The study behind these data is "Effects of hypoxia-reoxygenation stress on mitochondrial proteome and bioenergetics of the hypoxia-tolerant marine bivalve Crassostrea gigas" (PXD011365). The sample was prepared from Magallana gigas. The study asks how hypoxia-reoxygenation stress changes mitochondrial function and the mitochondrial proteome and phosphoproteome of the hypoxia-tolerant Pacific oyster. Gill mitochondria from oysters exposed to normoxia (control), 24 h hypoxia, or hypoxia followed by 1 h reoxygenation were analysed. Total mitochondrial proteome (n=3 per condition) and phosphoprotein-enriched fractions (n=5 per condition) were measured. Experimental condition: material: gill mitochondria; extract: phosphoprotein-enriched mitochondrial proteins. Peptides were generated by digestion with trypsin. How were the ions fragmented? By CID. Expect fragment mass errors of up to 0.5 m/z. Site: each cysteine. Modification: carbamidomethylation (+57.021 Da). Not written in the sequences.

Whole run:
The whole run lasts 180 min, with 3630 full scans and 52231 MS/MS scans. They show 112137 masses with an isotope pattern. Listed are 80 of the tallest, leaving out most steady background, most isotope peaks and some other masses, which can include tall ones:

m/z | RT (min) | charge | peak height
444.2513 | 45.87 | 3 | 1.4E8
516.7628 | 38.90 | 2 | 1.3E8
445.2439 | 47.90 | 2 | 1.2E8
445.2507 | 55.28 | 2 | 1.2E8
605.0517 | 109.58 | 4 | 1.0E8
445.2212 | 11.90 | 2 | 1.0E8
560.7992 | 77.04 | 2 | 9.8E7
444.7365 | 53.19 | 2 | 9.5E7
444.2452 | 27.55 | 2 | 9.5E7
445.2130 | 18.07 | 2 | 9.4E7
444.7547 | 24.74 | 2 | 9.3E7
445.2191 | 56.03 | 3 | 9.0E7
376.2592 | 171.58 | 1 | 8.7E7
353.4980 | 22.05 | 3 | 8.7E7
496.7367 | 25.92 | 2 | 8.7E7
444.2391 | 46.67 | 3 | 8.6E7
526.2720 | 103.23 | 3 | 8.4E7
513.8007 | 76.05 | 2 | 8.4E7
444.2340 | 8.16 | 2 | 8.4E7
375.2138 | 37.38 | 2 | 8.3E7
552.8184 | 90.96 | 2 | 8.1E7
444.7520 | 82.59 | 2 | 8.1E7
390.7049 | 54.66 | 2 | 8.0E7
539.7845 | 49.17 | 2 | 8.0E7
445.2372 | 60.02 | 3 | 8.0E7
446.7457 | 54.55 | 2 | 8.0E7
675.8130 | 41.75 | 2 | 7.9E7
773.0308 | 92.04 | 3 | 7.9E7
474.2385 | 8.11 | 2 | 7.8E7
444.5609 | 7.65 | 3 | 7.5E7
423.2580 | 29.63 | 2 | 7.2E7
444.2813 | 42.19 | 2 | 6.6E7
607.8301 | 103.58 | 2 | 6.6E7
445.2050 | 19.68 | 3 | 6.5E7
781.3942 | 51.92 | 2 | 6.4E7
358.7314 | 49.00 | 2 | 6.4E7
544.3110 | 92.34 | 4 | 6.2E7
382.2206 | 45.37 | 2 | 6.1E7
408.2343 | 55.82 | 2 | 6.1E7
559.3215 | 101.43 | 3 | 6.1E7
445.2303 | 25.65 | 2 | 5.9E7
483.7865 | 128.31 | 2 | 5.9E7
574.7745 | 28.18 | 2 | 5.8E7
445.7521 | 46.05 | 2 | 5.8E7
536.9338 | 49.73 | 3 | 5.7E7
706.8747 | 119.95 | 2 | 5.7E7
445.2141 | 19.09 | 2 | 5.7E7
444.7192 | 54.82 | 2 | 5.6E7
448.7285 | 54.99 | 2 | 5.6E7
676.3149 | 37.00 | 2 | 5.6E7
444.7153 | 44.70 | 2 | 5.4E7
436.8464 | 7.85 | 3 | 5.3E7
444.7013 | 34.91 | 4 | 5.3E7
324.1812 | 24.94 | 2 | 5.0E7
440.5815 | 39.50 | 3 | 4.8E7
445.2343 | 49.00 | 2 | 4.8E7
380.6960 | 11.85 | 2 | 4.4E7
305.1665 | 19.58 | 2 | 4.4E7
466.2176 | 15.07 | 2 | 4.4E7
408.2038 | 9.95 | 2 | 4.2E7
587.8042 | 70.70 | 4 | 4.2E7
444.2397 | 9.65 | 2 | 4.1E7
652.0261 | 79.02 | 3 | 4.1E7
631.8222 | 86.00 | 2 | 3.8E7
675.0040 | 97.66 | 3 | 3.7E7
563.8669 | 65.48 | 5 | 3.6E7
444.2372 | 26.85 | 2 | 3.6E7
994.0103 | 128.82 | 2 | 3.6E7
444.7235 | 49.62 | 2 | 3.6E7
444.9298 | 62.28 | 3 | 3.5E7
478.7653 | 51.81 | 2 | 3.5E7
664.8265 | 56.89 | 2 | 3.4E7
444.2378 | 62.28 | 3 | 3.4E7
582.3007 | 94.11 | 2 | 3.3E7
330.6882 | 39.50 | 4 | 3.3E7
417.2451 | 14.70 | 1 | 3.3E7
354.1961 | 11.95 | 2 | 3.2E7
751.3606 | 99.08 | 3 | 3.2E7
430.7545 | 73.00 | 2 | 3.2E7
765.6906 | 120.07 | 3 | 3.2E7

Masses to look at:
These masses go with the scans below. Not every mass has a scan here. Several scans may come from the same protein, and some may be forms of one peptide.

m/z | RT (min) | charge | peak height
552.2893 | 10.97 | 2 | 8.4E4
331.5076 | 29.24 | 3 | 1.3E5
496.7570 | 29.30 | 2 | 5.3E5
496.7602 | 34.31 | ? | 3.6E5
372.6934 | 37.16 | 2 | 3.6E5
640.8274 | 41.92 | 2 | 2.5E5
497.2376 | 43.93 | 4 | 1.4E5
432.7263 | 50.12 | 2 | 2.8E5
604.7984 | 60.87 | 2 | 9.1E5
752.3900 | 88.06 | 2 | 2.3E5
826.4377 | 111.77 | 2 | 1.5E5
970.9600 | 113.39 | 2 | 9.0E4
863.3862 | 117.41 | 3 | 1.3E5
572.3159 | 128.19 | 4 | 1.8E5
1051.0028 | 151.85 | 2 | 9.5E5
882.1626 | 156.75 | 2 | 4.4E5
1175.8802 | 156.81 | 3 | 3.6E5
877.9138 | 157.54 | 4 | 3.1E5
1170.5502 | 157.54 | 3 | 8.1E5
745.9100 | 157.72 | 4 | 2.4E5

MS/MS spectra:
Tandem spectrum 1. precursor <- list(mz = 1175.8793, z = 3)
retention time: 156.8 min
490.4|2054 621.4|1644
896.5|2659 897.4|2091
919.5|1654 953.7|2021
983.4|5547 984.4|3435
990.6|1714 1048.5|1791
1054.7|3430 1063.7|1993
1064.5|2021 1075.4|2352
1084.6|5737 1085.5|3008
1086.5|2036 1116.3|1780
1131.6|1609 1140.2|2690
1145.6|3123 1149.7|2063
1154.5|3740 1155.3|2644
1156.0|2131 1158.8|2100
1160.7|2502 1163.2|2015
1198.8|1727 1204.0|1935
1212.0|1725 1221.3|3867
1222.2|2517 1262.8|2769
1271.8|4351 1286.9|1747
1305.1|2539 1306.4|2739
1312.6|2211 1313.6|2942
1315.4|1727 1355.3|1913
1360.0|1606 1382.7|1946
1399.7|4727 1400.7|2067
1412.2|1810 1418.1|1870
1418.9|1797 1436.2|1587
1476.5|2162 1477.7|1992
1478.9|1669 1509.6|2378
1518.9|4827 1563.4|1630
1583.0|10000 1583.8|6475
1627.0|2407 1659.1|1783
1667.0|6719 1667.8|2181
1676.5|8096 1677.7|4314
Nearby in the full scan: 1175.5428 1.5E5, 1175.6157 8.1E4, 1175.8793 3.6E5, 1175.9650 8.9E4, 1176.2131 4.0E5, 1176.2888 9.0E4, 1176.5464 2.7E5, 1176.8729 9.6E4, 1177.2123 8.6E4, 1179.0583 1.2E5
Candidates:
- GLATFSLTEDVLKDEYDDLSDLTSM[Oxidation]QMESVR as its M+1 isotope: 75%
- GLATFSLTEDVLKDEYDDLSDLTSMQM[Oxidation]ESVR as its M+1 isotope: 10%
Source protein: Cytochrome b5 heme-binding domain-containing protein (A0A8W8L5J0, Magallana gigas)
Marked peaks for the first candidate:
  621.4 y5
  896.5 y7
  983.4 y8
  1084.6 y9
  1312.6 y11
  1399.7 y12
  953.7 y16 2+
  1075.4 y18 2+
  1418.1 y24 2+
  1063.7 b19 2+
  1221.3 b22 2+
  1271.8 b23 2+
  1315.4 b24 2+
  1583.0 b28 2+
  1382.7 y12-NH3
  1054.7 b19-H2O 2+
  1262.8 b23-H2O 2+
  1306.4 b24-H2O 2+
  1667.0 b30-H2O 2+
  490.4 y4 or b5
  984.4 y8 M+1
  1085.5 y9 M+1
  1400.7 y12 M+1

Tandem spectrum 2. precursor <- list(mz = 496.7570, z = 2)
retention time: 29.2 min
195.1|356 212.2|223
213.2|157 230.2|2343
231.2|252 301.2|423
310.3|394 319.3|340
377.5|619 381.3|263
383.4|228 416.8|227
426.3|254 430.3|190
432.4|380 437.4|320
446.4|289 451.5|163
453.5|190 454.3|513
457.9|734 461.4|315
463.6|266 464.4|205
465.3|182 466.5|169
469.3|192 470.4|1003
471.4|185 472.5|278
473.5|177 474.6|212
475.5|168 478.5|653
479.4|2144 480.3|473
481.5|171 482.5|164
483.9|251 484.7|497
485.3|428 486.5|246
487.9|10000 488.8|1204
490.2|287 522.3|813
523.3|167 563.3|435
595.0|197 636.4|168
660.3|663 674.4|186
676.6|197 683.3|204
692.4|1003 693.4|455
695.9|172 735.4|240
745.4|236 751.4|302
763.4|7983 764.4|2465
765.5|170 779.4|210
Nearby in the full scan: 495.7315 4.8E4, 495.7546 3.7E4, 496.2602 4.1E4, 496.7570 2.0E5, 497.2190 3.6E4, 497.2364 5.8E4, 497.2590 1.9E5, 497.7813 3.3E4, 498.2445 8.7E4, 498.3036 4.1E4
Candidates:
- TQAEMLATK: 99%
Source protein: Shootin-1 (A0A8W8ISG6, Magallana gigas)
Marked peaks:
  319.3 y3
  432.4 y4
  563.3 y5
  692.4 y6
  763.4 y7
  230.2 b2
  212.2 b2-H2O
  487.9 p-H2O 2+
  693.4 y6 M+1
  764.4 y7 M+1

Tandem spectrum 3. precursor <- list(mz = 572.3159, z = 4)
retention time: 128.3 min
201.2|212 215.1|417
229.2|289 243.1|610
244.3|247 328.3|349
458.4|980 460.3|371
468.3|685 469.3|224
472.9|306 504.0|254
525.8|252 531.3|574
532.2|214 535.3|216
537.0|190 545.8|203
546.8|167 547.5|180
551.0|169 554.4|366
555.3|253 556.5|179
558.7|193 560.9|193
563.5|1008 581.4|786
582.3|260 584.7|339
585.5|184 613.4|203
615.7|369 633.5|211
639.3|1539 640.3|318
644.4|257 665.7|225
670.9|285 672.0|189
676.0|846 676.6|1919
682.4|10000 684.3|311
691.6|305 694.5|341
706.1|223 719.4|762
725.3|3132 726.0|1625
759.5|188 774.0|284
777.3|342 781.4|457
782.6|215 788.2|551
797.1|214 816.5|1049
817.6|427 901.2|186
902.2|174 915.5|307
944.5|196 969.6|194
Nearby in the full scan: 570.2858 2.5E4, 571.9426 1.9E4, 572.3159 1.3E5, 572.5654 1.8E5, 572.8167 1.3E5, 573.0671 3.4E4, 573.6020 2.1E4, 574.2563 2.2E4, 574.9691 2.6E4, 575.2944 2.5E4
Candidates:
- LEEYLEKPNLLYSLLSHPK: 99%
Source protein: Cytochrome P450 10 (A0A8W8JEC6, Magallana gigas)
Marked peaks:
  468.3 y4
  581.4 y5
  694.5 y6
  781.4 y7
  944.5 y8
  691.6 y12 2+
  639.3 y16 3+
  725.3 y18 3+
  243.1 b2
  535.3 b4
  777.3 b6
  797.1 b13 2+
  563.5 y5-H2O
  215.1 a2
  682.4 y17 3+ or y12-H2O 2+
  469.3 y4 M+1
  582.3 y5 M+1
  782.6 y7 M+1

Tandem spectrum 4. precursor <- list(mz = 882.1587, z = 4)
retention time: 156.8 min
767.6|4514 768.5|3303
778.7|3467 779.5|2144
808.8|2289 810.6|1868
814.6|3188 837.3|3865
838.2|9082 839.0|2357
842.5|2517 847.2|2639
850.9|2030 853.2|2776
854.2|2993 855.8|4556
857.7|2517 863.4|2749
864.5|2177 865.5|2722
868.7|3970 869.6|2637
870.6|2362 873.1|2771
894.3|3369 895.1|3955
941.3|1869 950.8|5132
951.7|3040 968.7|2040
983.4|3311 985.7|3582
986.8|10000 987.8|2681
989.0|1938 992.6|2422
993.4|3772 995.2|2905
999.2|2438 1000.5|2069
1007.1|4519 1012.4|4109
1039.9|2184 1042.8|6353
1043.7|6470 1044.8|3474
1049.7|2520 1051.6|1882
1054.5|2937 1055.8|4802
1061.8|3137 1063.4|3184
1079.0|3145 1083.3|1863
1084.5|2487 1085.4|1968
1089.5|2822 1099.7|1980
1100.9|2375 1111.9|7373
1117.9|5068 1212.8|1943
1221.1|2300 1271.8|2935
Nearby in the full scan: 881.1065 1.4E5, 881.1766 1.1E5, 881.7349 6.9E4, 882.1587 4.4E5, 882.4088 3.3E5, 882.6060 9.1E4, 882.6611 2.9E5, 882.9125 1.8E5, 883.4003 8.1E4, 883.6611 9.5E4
Candidates: none found

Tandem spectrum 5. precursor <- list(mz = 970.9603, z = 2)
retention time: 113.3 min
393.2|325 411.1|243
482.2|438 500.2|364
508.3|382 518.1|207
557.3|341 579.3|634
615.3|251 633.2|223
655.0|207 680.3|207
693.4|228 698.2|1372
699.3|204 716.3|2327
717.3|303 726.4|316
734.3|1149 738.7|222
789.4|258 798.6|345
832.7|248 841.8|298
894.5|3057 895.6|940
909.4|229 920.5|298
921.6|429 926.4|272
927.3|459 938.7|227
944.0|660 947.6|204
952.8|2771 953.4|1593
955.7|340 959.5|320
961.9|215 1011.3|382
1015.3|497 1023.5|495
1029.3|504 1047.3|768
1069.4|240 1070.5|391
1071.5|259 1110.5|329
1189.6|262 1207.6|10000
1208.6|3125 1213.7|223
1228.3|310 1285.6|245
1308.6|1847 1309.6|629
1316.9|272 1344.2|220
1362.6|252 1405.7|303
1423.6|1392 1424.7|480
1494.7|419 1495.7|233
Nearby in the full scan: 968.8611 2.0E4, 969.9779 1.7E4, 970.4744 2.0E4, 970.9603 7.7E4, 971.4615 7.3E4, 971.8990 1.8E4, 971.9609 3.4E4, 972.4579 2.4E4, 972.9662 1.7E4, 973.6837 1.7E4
Candidates:
- EESTADTPSEPAFAFTLK: 99%
Source protein: Shootin-1 (A0A8W8ISG6, Magallana gigas)
Marked peaks:
  508.3 y4
  579.3 y5
  726.4 y6
  894.5 y8
  1023.5 y9
  1110.5 y10
  1207.6 y11
  1308.6 y12
  1423.6 y13
  1494.7 y14
  518.1 b5
  633.2 b6
  734.3 b7
  1047.3 b10
  1362.6 b13
  1189.6 y11-H2O
  1405.7 y13-H2O
  500.2 b5-H2O
  615.3 b6-H2O
  716.3 b7-H2O
  1029.3 b10-H2O
  961.9 p-H2O 2+
  717.3 b7-H2O M+1
  895.6 y8 M+1
  1208.6 y11 M+1
  1309.6 y12 M+1
  1424.7 y13 M+1
  1495.7 y14 M+1

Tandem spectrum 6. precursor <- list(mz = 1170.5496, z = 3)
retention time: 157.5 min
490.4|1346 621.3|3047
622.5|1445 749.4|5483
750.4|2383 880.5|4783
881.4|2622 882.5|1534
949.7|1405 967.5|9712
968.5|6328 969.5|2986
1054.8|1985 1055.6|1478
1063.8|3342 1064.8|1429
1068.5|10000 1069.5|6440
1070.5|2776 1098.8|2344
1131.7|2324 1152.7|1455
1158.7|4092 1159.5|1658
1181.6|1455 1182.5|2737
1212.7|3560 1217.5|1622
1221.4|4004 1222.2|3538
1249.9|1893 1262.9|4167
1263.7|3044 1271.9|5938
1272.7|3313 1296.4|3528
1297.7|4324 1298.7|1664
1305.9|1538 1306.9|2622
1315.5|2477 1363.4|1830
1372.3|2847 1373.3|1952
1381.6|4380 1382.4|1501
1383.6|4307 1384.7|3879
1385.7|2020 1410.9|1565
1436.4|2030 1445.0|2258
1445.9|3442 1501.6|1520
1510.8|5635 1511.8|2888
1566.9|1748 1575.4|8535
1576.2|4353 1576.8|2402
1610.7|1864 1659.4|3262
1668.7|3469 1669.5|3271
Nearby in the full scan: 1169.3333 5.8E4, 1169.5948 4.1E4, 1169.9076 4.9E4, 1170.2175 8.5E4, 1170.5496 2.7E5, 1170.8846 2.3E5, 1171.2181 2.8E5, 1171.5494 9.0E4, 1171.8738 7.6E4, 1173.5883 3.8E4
Candidates:
- GLATFSLTEDVLKDEYDDLSDLTSMQMESVR as its M+1 isotope: 50%
- GLATFSLTEDVLKDEYDDLSDLTSMQ[Deamidated]MESVR: 10%
Source protein: Cytochrome b5 heme-binding domain-containing protein (A0A8W8L5J0, Magallana gigas), if the peptide is right
Marked peaks for the first candidate:
  621.3 y5
  749.4 y6
  880.5 y7
  967.5 y8
  1068.5 y9
  1181.6 y10
  1383.6 y12
  1131.7 y19 2+
  949.7 b17 2+
  1063.8 b19 2+
  1221.4 b22 2+
  1271.9 b23 2+
  1315.5 b24 2+
  1445.0 b26 2+
  1054.8 b19-H2O 2+
  490.4 y4 or b5
  622.5 y5 M+1
  750.4 y6 M+1
  881.4 y7 M+1
  968.5 y8 M+1
  1069.5 y9 M+1
  1384.7 y12 M+1

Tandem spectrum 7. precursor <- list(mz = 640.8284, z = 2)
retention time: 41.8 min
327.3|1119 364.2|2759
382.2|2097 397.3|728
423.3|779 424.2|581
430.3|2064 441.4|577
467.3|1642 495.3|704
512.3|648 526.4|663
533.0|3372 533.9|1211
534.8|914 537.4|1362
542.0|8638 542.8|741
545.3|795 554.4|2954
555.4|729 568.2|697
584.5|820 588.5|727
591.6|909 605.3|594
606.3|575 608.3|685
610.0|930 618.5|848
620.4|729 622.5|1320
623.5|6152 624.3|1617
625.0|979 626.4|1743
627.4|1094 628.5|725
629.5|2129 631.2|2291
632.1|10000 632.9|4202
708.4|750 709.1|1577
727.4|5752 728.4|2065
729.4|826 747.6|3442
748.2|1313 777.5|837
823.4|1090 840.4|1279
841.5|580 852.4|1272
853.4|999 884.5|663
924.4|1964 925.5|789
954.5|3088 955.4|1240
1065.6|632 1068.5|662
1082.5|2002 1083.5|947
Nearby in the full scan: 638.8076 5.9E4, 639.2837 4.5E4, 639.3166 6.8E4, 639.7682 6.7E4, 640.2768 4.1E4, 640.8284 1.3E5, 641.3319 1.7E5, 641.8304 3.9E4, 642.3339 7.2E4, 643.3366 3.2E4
Candidates:
- VVQNLTNDYSK: 99%
Source protein: E3 ubiquitin-protein ligase MIB2 (CGI_10020677, K1RW92, Magallana gigas)
Marked peaks:
  397.3 y3
  512.3 y4
  626.4 y5
  727.4 y6
  364.2 y6 2+
  840.4 y7
  954.5 y8
  1082.5 y9
  542.0 y9 2+
  591.6 y10 2+
  327.3 b3
  441.4 b4
  554.4 b5
  884.5 b8
  495.3 y4-NH3
  608.3 y5-H2O
  823.4 y7-NH3
  533.0 y9-H2O 2+
  423.3 b4-H2O
  537.4 b5-NH3
  526.4 a5
  632.1 p-H2O 2+
  555.4 b5 M+1
  728.4 y6 M+1
  841.5 y7 M+1
  955.4 y8 M+1
  1083.5 y9 M+1

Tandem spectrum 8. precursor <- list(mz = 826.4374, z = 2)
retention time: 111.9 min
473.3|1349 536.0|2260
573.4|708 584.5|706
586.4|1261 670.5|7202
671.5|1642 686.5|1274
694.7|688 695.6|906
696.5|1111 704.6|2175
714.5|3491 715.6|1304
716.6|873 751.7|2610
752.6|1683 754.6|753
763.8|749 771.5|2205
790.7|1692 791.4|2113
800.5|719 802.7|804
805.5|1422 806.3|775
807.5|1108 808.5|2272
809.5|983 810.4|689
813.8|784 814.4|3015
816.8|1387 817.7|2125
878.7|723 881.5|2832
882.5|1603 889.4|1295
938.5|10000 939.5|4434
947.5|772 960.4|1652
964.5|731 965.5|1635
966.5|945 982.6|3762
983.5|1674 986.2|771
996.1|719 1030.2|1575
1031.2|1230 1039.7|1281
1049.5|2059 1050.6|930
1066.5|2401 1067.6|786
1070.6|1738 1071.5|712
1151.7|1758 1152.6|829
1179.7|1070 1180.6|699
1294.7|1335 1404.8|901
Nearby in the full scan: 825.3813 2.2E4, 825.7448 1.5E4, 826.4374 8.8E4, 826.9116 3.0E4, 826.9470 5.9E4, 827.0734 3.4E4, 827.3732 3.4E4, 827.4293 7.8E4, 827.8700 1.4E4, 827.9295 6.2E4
Candidates:
- MLLDLQGPNPPDITK: 99%
Source protein: Shootin-1 (A0A8W8ISG6, Magallana gigas)
Marked peaks:
  573.4 y5
  670.5 y6
  881.5 y8
  938.5 y9
  1066.5 y10
  1179.7 y11
  1294.7 y12
  704.6 y13 2+
  473.3 b4
  586.4 b5
  714.5 b6
  771.5 b7
  982.6 b9
  1404.8 b13
  696.5 b6-H2O
  964.5 b9-H2O
  965.5 b9-NH3
  686.5 a6
  817.7 p-H2O 2+
  671.5 y6 M+1
  715.6 b6 M+1
  882.5 y8 M+1
  939.5 y9 M+1
  966.5 b9-NH3 M+1
  983.5 b9 M+1
  1067.6 y10 M+1
  1180.6 y11 M+1

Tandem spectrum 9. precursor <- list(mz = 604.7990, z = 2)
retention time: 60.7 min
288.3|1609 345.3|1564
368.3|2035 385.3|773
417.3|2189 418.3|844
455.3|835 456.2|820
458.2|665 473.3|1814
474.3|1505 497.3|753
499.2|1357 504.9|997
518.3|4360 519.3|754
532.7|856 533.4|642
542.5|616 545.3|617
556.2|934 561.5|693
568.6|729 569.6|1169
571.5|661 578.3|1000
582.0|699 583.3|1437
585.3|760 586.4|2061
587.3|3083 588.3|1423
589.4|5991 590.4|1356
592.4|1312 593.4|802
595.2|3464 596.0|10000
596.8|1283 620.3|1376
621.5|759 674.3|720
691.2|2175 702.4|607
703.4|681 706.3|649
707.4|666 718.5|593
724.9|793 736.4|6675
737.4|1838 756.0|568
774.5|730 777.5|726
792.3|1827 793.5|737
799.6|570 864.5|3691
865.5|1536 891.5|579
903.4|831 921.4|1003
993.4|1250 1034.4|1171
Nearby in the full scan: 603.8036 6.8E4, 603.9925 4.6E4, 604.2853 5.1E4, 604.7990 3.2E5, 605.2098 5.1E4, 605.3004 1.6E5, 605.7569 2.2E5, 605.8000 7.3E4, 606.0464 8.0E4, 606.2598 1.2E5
Candidates:
- SGAEQFATEIR: 99%
Source protein: Shootin-1 (A0A8W8ISG6, Magallana gigas)
Marked peaks:
  288.3 y2
  417.3 y3
  518.3 y4
  589.4 y5
  736.4 y6
  864.5 y7
  993.4 y8
  497.3 y8 2+
  561.5 y10 2+
  345.3 b4
  473.3 b5
  620.3 b6
  691.2 b7
  792.3 b8
  921.4 b9
  1034.4 b10
  571.5 y5-H2O
  718.5 y6-H2O
  455.3 b5-H2O
  674.3 b7-NH3
  774.5 b8-H2O
  903.4 b9-H2O
  596.0 p-H2O 2+
  418.3 y3 M+1
  519.3 y4 M+1
  590.4 y5 M+1
  737.4 y6 M+1
  865.5 y7 M+1

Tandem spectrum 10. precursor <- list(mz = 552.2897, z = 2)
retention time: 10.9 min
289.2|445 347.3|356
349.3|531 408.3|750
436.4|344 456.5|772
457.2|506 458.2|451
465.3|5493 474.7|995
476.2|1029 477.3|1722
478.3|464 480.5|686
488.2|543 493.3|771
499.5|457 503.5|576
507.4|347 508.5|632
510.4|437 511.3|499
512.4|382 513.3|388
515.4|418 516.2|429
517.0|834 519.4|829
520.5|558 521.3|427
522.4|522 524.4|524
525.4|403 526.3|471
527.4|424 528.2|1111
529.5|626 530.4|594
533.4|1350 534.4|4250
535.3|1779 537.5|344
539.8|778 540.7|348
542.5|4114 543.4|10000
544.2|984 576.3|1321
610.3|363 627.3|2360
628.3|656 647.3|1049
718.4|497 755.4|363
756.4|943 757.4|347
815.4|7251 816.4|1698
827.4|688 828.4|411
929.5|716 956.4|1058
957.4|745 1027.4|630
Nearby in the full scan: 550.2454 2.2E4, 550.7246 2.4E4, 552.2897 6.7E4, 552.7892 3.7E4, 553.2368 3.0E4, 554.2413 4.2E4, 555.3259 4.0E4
Candidates:
- SSNPAAVQTTK: 99%
Source protein: Cytochrome P450 10 (A0A8W8JEC6, Magallana gigas)
Marked peaks:
  349.3 y3
  477.3 y4
  576.3 y5
  647.3 y6
  718.4 y7
  815.4 y8
  408.3 y8 2+
  465.3 y9 2+
  289.2 b3
  457.2 b5
  528.2 b6
  627.3 b7
  755.4 b8
  511.3 b6-NH3
  610.3 b7-NH3
  543.4 p-H2O 2+
  478.3 y4 M+1
  628.3 b7 M+1
  816.4 y8 M+1

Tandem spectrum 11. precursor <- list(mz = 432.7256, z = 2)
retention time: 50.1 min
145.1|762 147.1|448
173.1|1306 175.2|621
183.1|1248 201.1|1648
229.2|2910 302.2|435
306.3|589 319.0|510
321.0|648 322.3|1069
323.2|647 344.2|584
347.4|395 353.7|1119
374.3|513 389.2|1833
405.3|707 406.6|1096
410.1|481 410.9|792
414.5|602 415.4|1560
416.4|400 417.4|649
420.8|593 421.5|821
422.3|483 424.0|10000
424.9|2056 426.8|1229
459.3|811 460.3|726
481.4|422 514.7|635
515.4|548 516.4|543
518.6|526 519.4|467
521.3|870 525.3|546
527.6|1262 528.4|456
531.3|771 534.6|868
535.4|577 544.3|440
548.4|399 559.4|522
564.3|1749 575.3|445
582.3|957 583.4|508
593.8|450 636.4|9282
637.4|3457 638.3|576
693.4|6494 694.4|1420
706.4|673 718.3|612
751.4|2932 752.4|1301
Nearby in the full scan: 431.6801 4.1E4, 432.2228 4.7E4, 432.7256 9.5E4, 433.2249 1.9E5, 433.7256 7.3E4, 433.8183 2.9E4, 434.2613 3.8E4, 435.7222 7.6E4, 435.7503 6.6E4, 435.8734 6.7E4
Candidates:
- LDDFQVK: 65%
Source protein: a variant or close relative of Cytochrome P450 10 (A0A8W8JEC6, Magallana gigas), if the peptide is right
Marked peaks:
  147.1 y1
  374.3 y3
  521.3 y4
  636.4 y5
  751.4 y6
  229.2 b2
  344.2 b3
  718.3 b6
  201.1 a2
  424.0 p-H2O 2+
  637.4 y5 M+1
  752.4 y6 M+1

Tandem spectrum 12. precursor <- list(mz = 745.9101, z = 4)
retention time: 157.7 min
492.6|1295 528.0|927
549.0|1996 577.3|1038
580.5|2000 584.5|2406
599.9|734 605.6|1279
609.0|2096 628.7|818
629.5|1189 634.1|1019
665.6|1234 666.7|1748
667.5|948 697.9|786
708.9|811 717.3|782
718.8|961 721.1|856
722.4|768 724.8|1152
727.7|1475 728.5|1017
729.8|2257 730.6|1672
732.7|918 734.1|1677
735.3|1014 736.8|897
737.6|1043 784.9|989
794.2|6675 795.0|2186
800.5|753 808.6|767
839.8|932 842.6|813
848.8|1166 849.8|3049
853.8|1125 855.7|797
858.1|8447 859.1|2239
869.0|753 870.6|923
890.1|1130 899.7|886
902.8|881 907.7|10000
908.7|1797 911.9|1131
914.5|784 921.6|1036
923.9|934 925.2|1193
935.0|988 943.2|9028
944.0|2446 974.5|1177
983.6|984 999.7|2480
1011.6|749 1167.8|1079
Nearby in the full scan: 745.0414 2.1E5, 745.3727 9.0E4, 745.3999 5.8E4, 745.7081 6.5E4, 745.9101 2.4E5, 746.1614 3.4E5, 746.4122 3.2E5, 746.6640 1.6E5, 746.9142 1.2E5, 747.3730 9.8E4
Candidates:
- IQKLEEELIAVQQELGSLREDLGIEK: 90%
Source protein: Shootin-1 (A0A8W8ISG6, Magallana gigas)
Marked peaks:
  609.0 y11 2+
  794.2 y14 2+
  858.1 y15 2+
  907.7 y16 2+
  943.2 y17 2+
  999.7 y18 2+
  870.6 b7
  983.6 b8
  492.6 b8 2+
  549.0 b9 2+
  1167.8 b10
  584.5 b10 2+
  634.1 b11 2+
  697.9 b12 2+
  1011.6 b18 2+

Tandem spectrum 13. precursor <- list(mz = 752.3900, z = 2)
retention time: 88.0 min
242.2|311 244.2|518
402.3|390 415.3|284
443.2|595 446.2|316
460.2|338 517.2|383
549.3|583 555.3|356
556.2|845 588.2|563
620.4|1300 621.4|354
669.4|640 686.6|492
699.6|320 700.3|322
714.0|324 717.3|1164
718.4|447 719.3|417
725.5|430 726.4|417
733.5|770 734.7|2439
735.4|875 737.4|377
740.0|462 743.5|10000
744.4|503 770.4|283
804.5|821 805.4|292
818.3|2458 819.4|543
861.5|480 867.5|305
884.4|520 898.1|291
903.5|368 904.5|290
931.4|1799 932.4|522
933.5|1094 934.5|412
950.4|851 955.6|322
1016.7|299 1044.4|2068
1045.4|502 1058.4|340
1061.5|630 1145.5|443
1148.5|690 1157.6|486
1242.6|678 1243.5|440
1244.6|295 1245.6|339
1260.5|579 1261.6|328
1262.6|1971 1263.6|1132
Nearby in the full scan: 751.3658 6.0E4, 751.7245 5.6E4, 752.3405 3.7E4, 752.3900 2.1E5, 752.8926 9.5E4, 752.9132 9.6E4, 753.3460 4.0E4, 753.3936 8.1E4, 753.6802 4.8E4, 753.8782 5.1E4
Candidates:
- QSMILLTEAASDPK: 99%
Source protein: Shootin-1 (A0A8W8ISG6, Magallana gigas)
Marked peaks:
  244.2 y2
  446.2 y4
  517.2 y5
  588.2 y6
  717.3 y7
  818.3 y8
  931.4 y9
  1044.4 y10
  1157.6 y11
  460.2 b4
  1058.4 b10
  1145.5 b11
  1260.5 b12
  700.3 y7-NH3
  443.2 b4-NH3
  555.3 b5-H2O
  556.2 b5-NH3
  669.4 b6-NH3
  770.4 b7-NH3
  1242.6 b12-H2O
  743.5 p-H2O 2+
  718.4 y7 M+1
  819.4 y8 M+1
  932.4 y9 M+1
  1045.4 y10 M+1
  1261.6 b12 M+1

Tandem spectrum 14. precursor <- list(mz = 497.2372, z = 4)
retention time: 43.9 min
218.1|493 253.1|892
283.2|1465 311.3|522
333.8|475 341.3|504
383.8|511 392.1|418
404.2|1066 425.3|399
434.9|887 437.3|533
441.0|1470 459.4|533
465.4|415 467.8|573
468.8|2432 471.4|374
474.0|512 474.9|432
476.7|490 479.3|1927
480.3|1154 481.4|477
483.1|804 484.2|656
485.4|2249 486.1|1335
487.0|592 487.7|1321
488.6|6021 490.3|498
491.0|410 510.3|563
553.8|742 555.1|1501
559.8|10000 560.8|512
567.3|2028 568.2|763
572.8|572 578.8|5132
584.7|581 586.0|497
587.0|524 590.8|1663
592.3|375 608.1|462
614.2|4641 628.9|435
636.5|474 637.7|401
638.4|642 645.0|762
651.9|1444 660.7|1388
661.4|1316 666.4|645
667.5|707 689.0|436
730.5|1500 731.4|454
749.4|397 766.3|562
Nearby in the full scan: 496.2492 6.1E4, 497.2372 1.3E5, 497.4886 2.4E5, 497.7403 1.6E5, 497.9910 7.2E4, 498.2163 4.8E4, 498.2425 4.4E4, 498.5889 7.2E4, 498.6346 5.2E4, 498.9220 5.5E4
Candidates:
- DHAGETSDKIEHVYQTR: 99%
Source protein: E3 ubiquitin-protein ligase MIB2 (CGI_10020677, K1RW92, Magallana gigas)
Marked peaks:
  404.2 y3
  567.3 y4
  666.4 y5
  555.1 y14 3+
  578.8 y15 3+
  253.1 b2
  510.3 b5
  660.7 b12 2+
  441.0 b12 3+
  651.9 b12-H2O 2+
  568.2 y4 M+1

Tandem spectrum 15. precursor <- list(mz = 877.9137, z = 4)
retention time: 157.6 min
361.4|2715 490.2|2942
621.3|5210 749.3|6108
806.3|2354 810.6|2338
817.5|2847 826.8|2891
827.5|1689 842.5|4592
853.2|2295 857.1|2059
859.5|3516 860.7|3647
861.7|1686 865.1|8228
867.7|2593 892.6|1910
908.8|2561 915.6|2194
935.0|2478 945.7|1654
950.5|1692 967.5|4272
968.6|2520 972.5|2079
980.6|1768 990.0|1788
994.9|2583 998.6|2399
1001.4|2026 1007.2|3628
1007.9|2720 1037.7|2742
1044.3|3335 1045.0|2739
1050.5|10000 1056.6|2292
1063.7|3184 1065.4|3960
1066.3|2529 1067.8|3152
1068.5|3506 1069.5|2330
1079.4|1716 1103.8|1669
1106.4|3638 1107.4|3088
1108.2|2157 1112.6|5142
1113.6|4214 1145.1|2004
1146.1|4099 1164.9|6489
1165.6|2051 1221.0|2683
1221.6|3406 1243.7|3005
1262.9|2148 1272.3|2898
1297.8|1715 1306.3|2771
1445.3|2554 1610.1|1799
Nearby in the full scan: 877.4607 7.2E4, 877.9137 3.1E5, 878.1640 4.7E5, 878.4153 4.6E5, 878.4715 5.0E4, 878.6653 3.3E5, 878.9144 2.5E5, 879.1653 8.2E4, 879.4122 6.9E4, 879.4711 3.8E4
Candidates:
- GLATFSLTEDVLKDEYDDLSDLTSMQMESVR: 99%
Source protein: Cytochrome b5 heme-binding domain-containing protein (A0A8W8L5J0, Magallana gigas)
Marked peaks:
  361.4 y3
  621.3 y5
  749.3 y6
  967.5 y8
  1068.5 y9
  806.3 y14 2+
  945.7 y16 2+
  1067.8 y18 2+
  810.6 b15 2+
  1063.7 b19 2+
  1164.9 b21 2+
  1221.0 b22 2+
  950.5 y8-NH3
  1306.3 b24-H2O 2+
  490.2 y4 or b5
  1007.2 b18 2+ or y26 3+
  968.6 y8 M+1
  1069.5 y9 M+1

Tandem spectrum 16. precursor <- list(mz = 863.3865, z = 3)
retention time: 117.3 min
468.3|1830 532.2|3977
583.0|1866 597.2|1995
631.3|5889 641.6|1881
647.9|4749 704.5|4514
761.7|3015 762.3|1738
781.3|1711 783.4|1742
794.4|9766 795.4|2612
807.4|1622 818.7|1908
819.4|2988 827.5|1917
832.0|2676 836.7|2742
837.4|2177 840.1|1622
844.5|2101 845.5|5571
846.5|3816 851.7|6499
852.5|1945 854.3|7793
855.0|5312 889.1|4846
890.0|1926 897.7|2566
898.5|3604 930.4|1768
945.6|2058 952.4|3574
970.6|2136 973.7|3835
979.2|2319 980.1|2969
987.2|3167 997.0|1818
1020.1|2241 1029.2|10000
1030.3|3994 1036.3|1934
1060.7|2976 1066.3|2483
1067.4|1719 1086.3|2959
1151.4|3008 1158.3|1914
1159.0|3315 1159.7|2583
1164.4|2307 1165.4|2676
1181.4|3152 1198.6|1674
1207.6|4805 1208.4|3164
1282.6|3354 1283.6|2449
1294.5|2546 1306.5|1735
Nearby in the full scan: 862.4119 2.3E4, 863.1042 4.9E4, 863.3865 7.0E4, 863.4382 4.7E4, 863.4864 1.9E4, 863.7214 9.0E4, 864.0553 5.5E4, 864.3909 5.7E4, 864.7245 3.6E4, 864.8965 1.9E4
Candidates:
- AAENEDKMFEELDNSAYVDEIR: 99%
Source protein: Shootin-1 (A0A8W8ISG6, Magallana gigas)
Marked peaks:
  532.2 y4
  631.3 y5
  794.4 y6
  952.4 y8
  1066.3 y9
  1181.4 y10
  980.1 y16 2+
  1159.0 y19 2+
  1036.3 b9
  1165.4 b10
  704.5 b12 2+
  761.7 b13 2+
  818.7 b14 2+
  1029.2 b18 2+
  1086.3 b19 2+
  1151.4 b20 2+
  1207.6 b21 2+
  1020.1 b18-H2O 2+
  1198.6 b21-H2O 2+
  647.9 y11 2+ or b11 2+
  1294.5 b11 or y11
  795.4 y6 M+1
  1067.4 y9 M+1

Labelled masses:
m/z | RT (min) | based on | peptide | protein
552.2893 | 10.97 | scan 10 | SSNPAAVQTTK | Cytochrome P450 10 (A0A8W8JEC6)
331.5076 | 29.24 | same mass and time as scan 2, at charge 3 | TQAEMLATK | Shootin-1 (A0A8W8ISG6)
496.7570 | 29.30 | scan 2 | TQAEMLATK | Shootin-1 (A0A8W8ISG6)
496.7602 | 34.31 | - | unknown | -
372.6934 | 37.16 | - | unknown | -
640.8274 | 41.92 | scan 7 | VVQNLTNDYSK | E3 ubiquitin-protein ligase MIB2 (K1RW92)
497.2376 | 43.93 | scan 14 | DHAGETSDKIEHVYQTR | E3 ubiquitin-protein ligase MIB2 (K1RW92)
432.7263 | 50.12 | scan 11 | LDDFQVK (uncertain) | a variant or close relative of Cytochrome P450 10 (A0A8W8JEC6), if the peptide is right
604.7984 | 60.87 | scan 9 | SGAEQFATEIR | Shootin-1 (A0A8W8ISG6)
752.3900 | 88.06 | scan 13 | QSMILLTEAASDPK | Shootin-1 (A0A8W8ISG6)
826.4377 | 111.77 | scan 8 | MLLDLQGPNPPDITK | Shootin-1 (A0A8W8ISG6)
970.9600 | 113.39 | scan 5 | EESTADTPSEPAFAFTLK | Shootin-1 (A0A8W8ISG6)
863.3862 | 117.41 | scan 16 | AAENEDKMFEELDNSAYVDEIR | Shootin-1 (A0A8W8ISG6)
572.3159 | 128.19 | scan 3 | LEEYLEKPNLLYSLLSHPK | Cytochrome P450 10 (A0A8W8JEC6)
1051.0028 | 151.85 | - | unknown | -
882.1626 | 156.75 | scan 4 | unknown | -
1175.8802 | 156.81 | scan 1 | GLATFSLTEDVLKDEYDDLSDLTSM[Oxidation]QMESVR as its M+1 isotope (site uncertain) | Cytochrome b5 heme-binding domain-containing protein (A0A8W8L5J0)
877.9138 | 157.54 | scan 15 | GLATFSLTEDVLKDEYDDLSDLTSMQMESVR | Cytochrome b5 heme-binding domain-containing protein (A0A8W8L5J0)
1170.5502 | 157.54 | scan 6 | GLATFSLTEDVLKDEYDDLSDLTSMQMESVR as its M+1 isotope (only a guess) | Cytochrome b5 heme-binding domain-containing protein (A0A8W8L5J0), if the peptide is right
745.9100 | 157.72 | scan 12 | IQKLEEELIAVQQELGSLREDLGIEK | Shootin-1 (A0A8W8ISG6)

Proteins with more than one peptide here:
- Scans 2, 5, 8, 9, 12, 13 and 16: 7 peptides of Shootin-1 (A0A8W8ISG6, Magallana gigas). These scans cover residues 85-93, 107-121, 146-171, 231-241, 250-263, 295-316 and 502-519 of its 563 residues.
- Scans 3 and 10: 2 peptides of Cytochrome P450 10 (A0A8W8JEC6, Magallana gigas). These scans cover residues 28-38 and 291-309 of its 523 residues. Scan 11 may belong here too.
- Scans 7 and 14: 2 peptides of E3 ubiquitin-protein ligase MIB2 (CGI_10020677, K1RW92, Magallana gigas). These scans cover residues 464-474 and 855-871 of its 983 residues.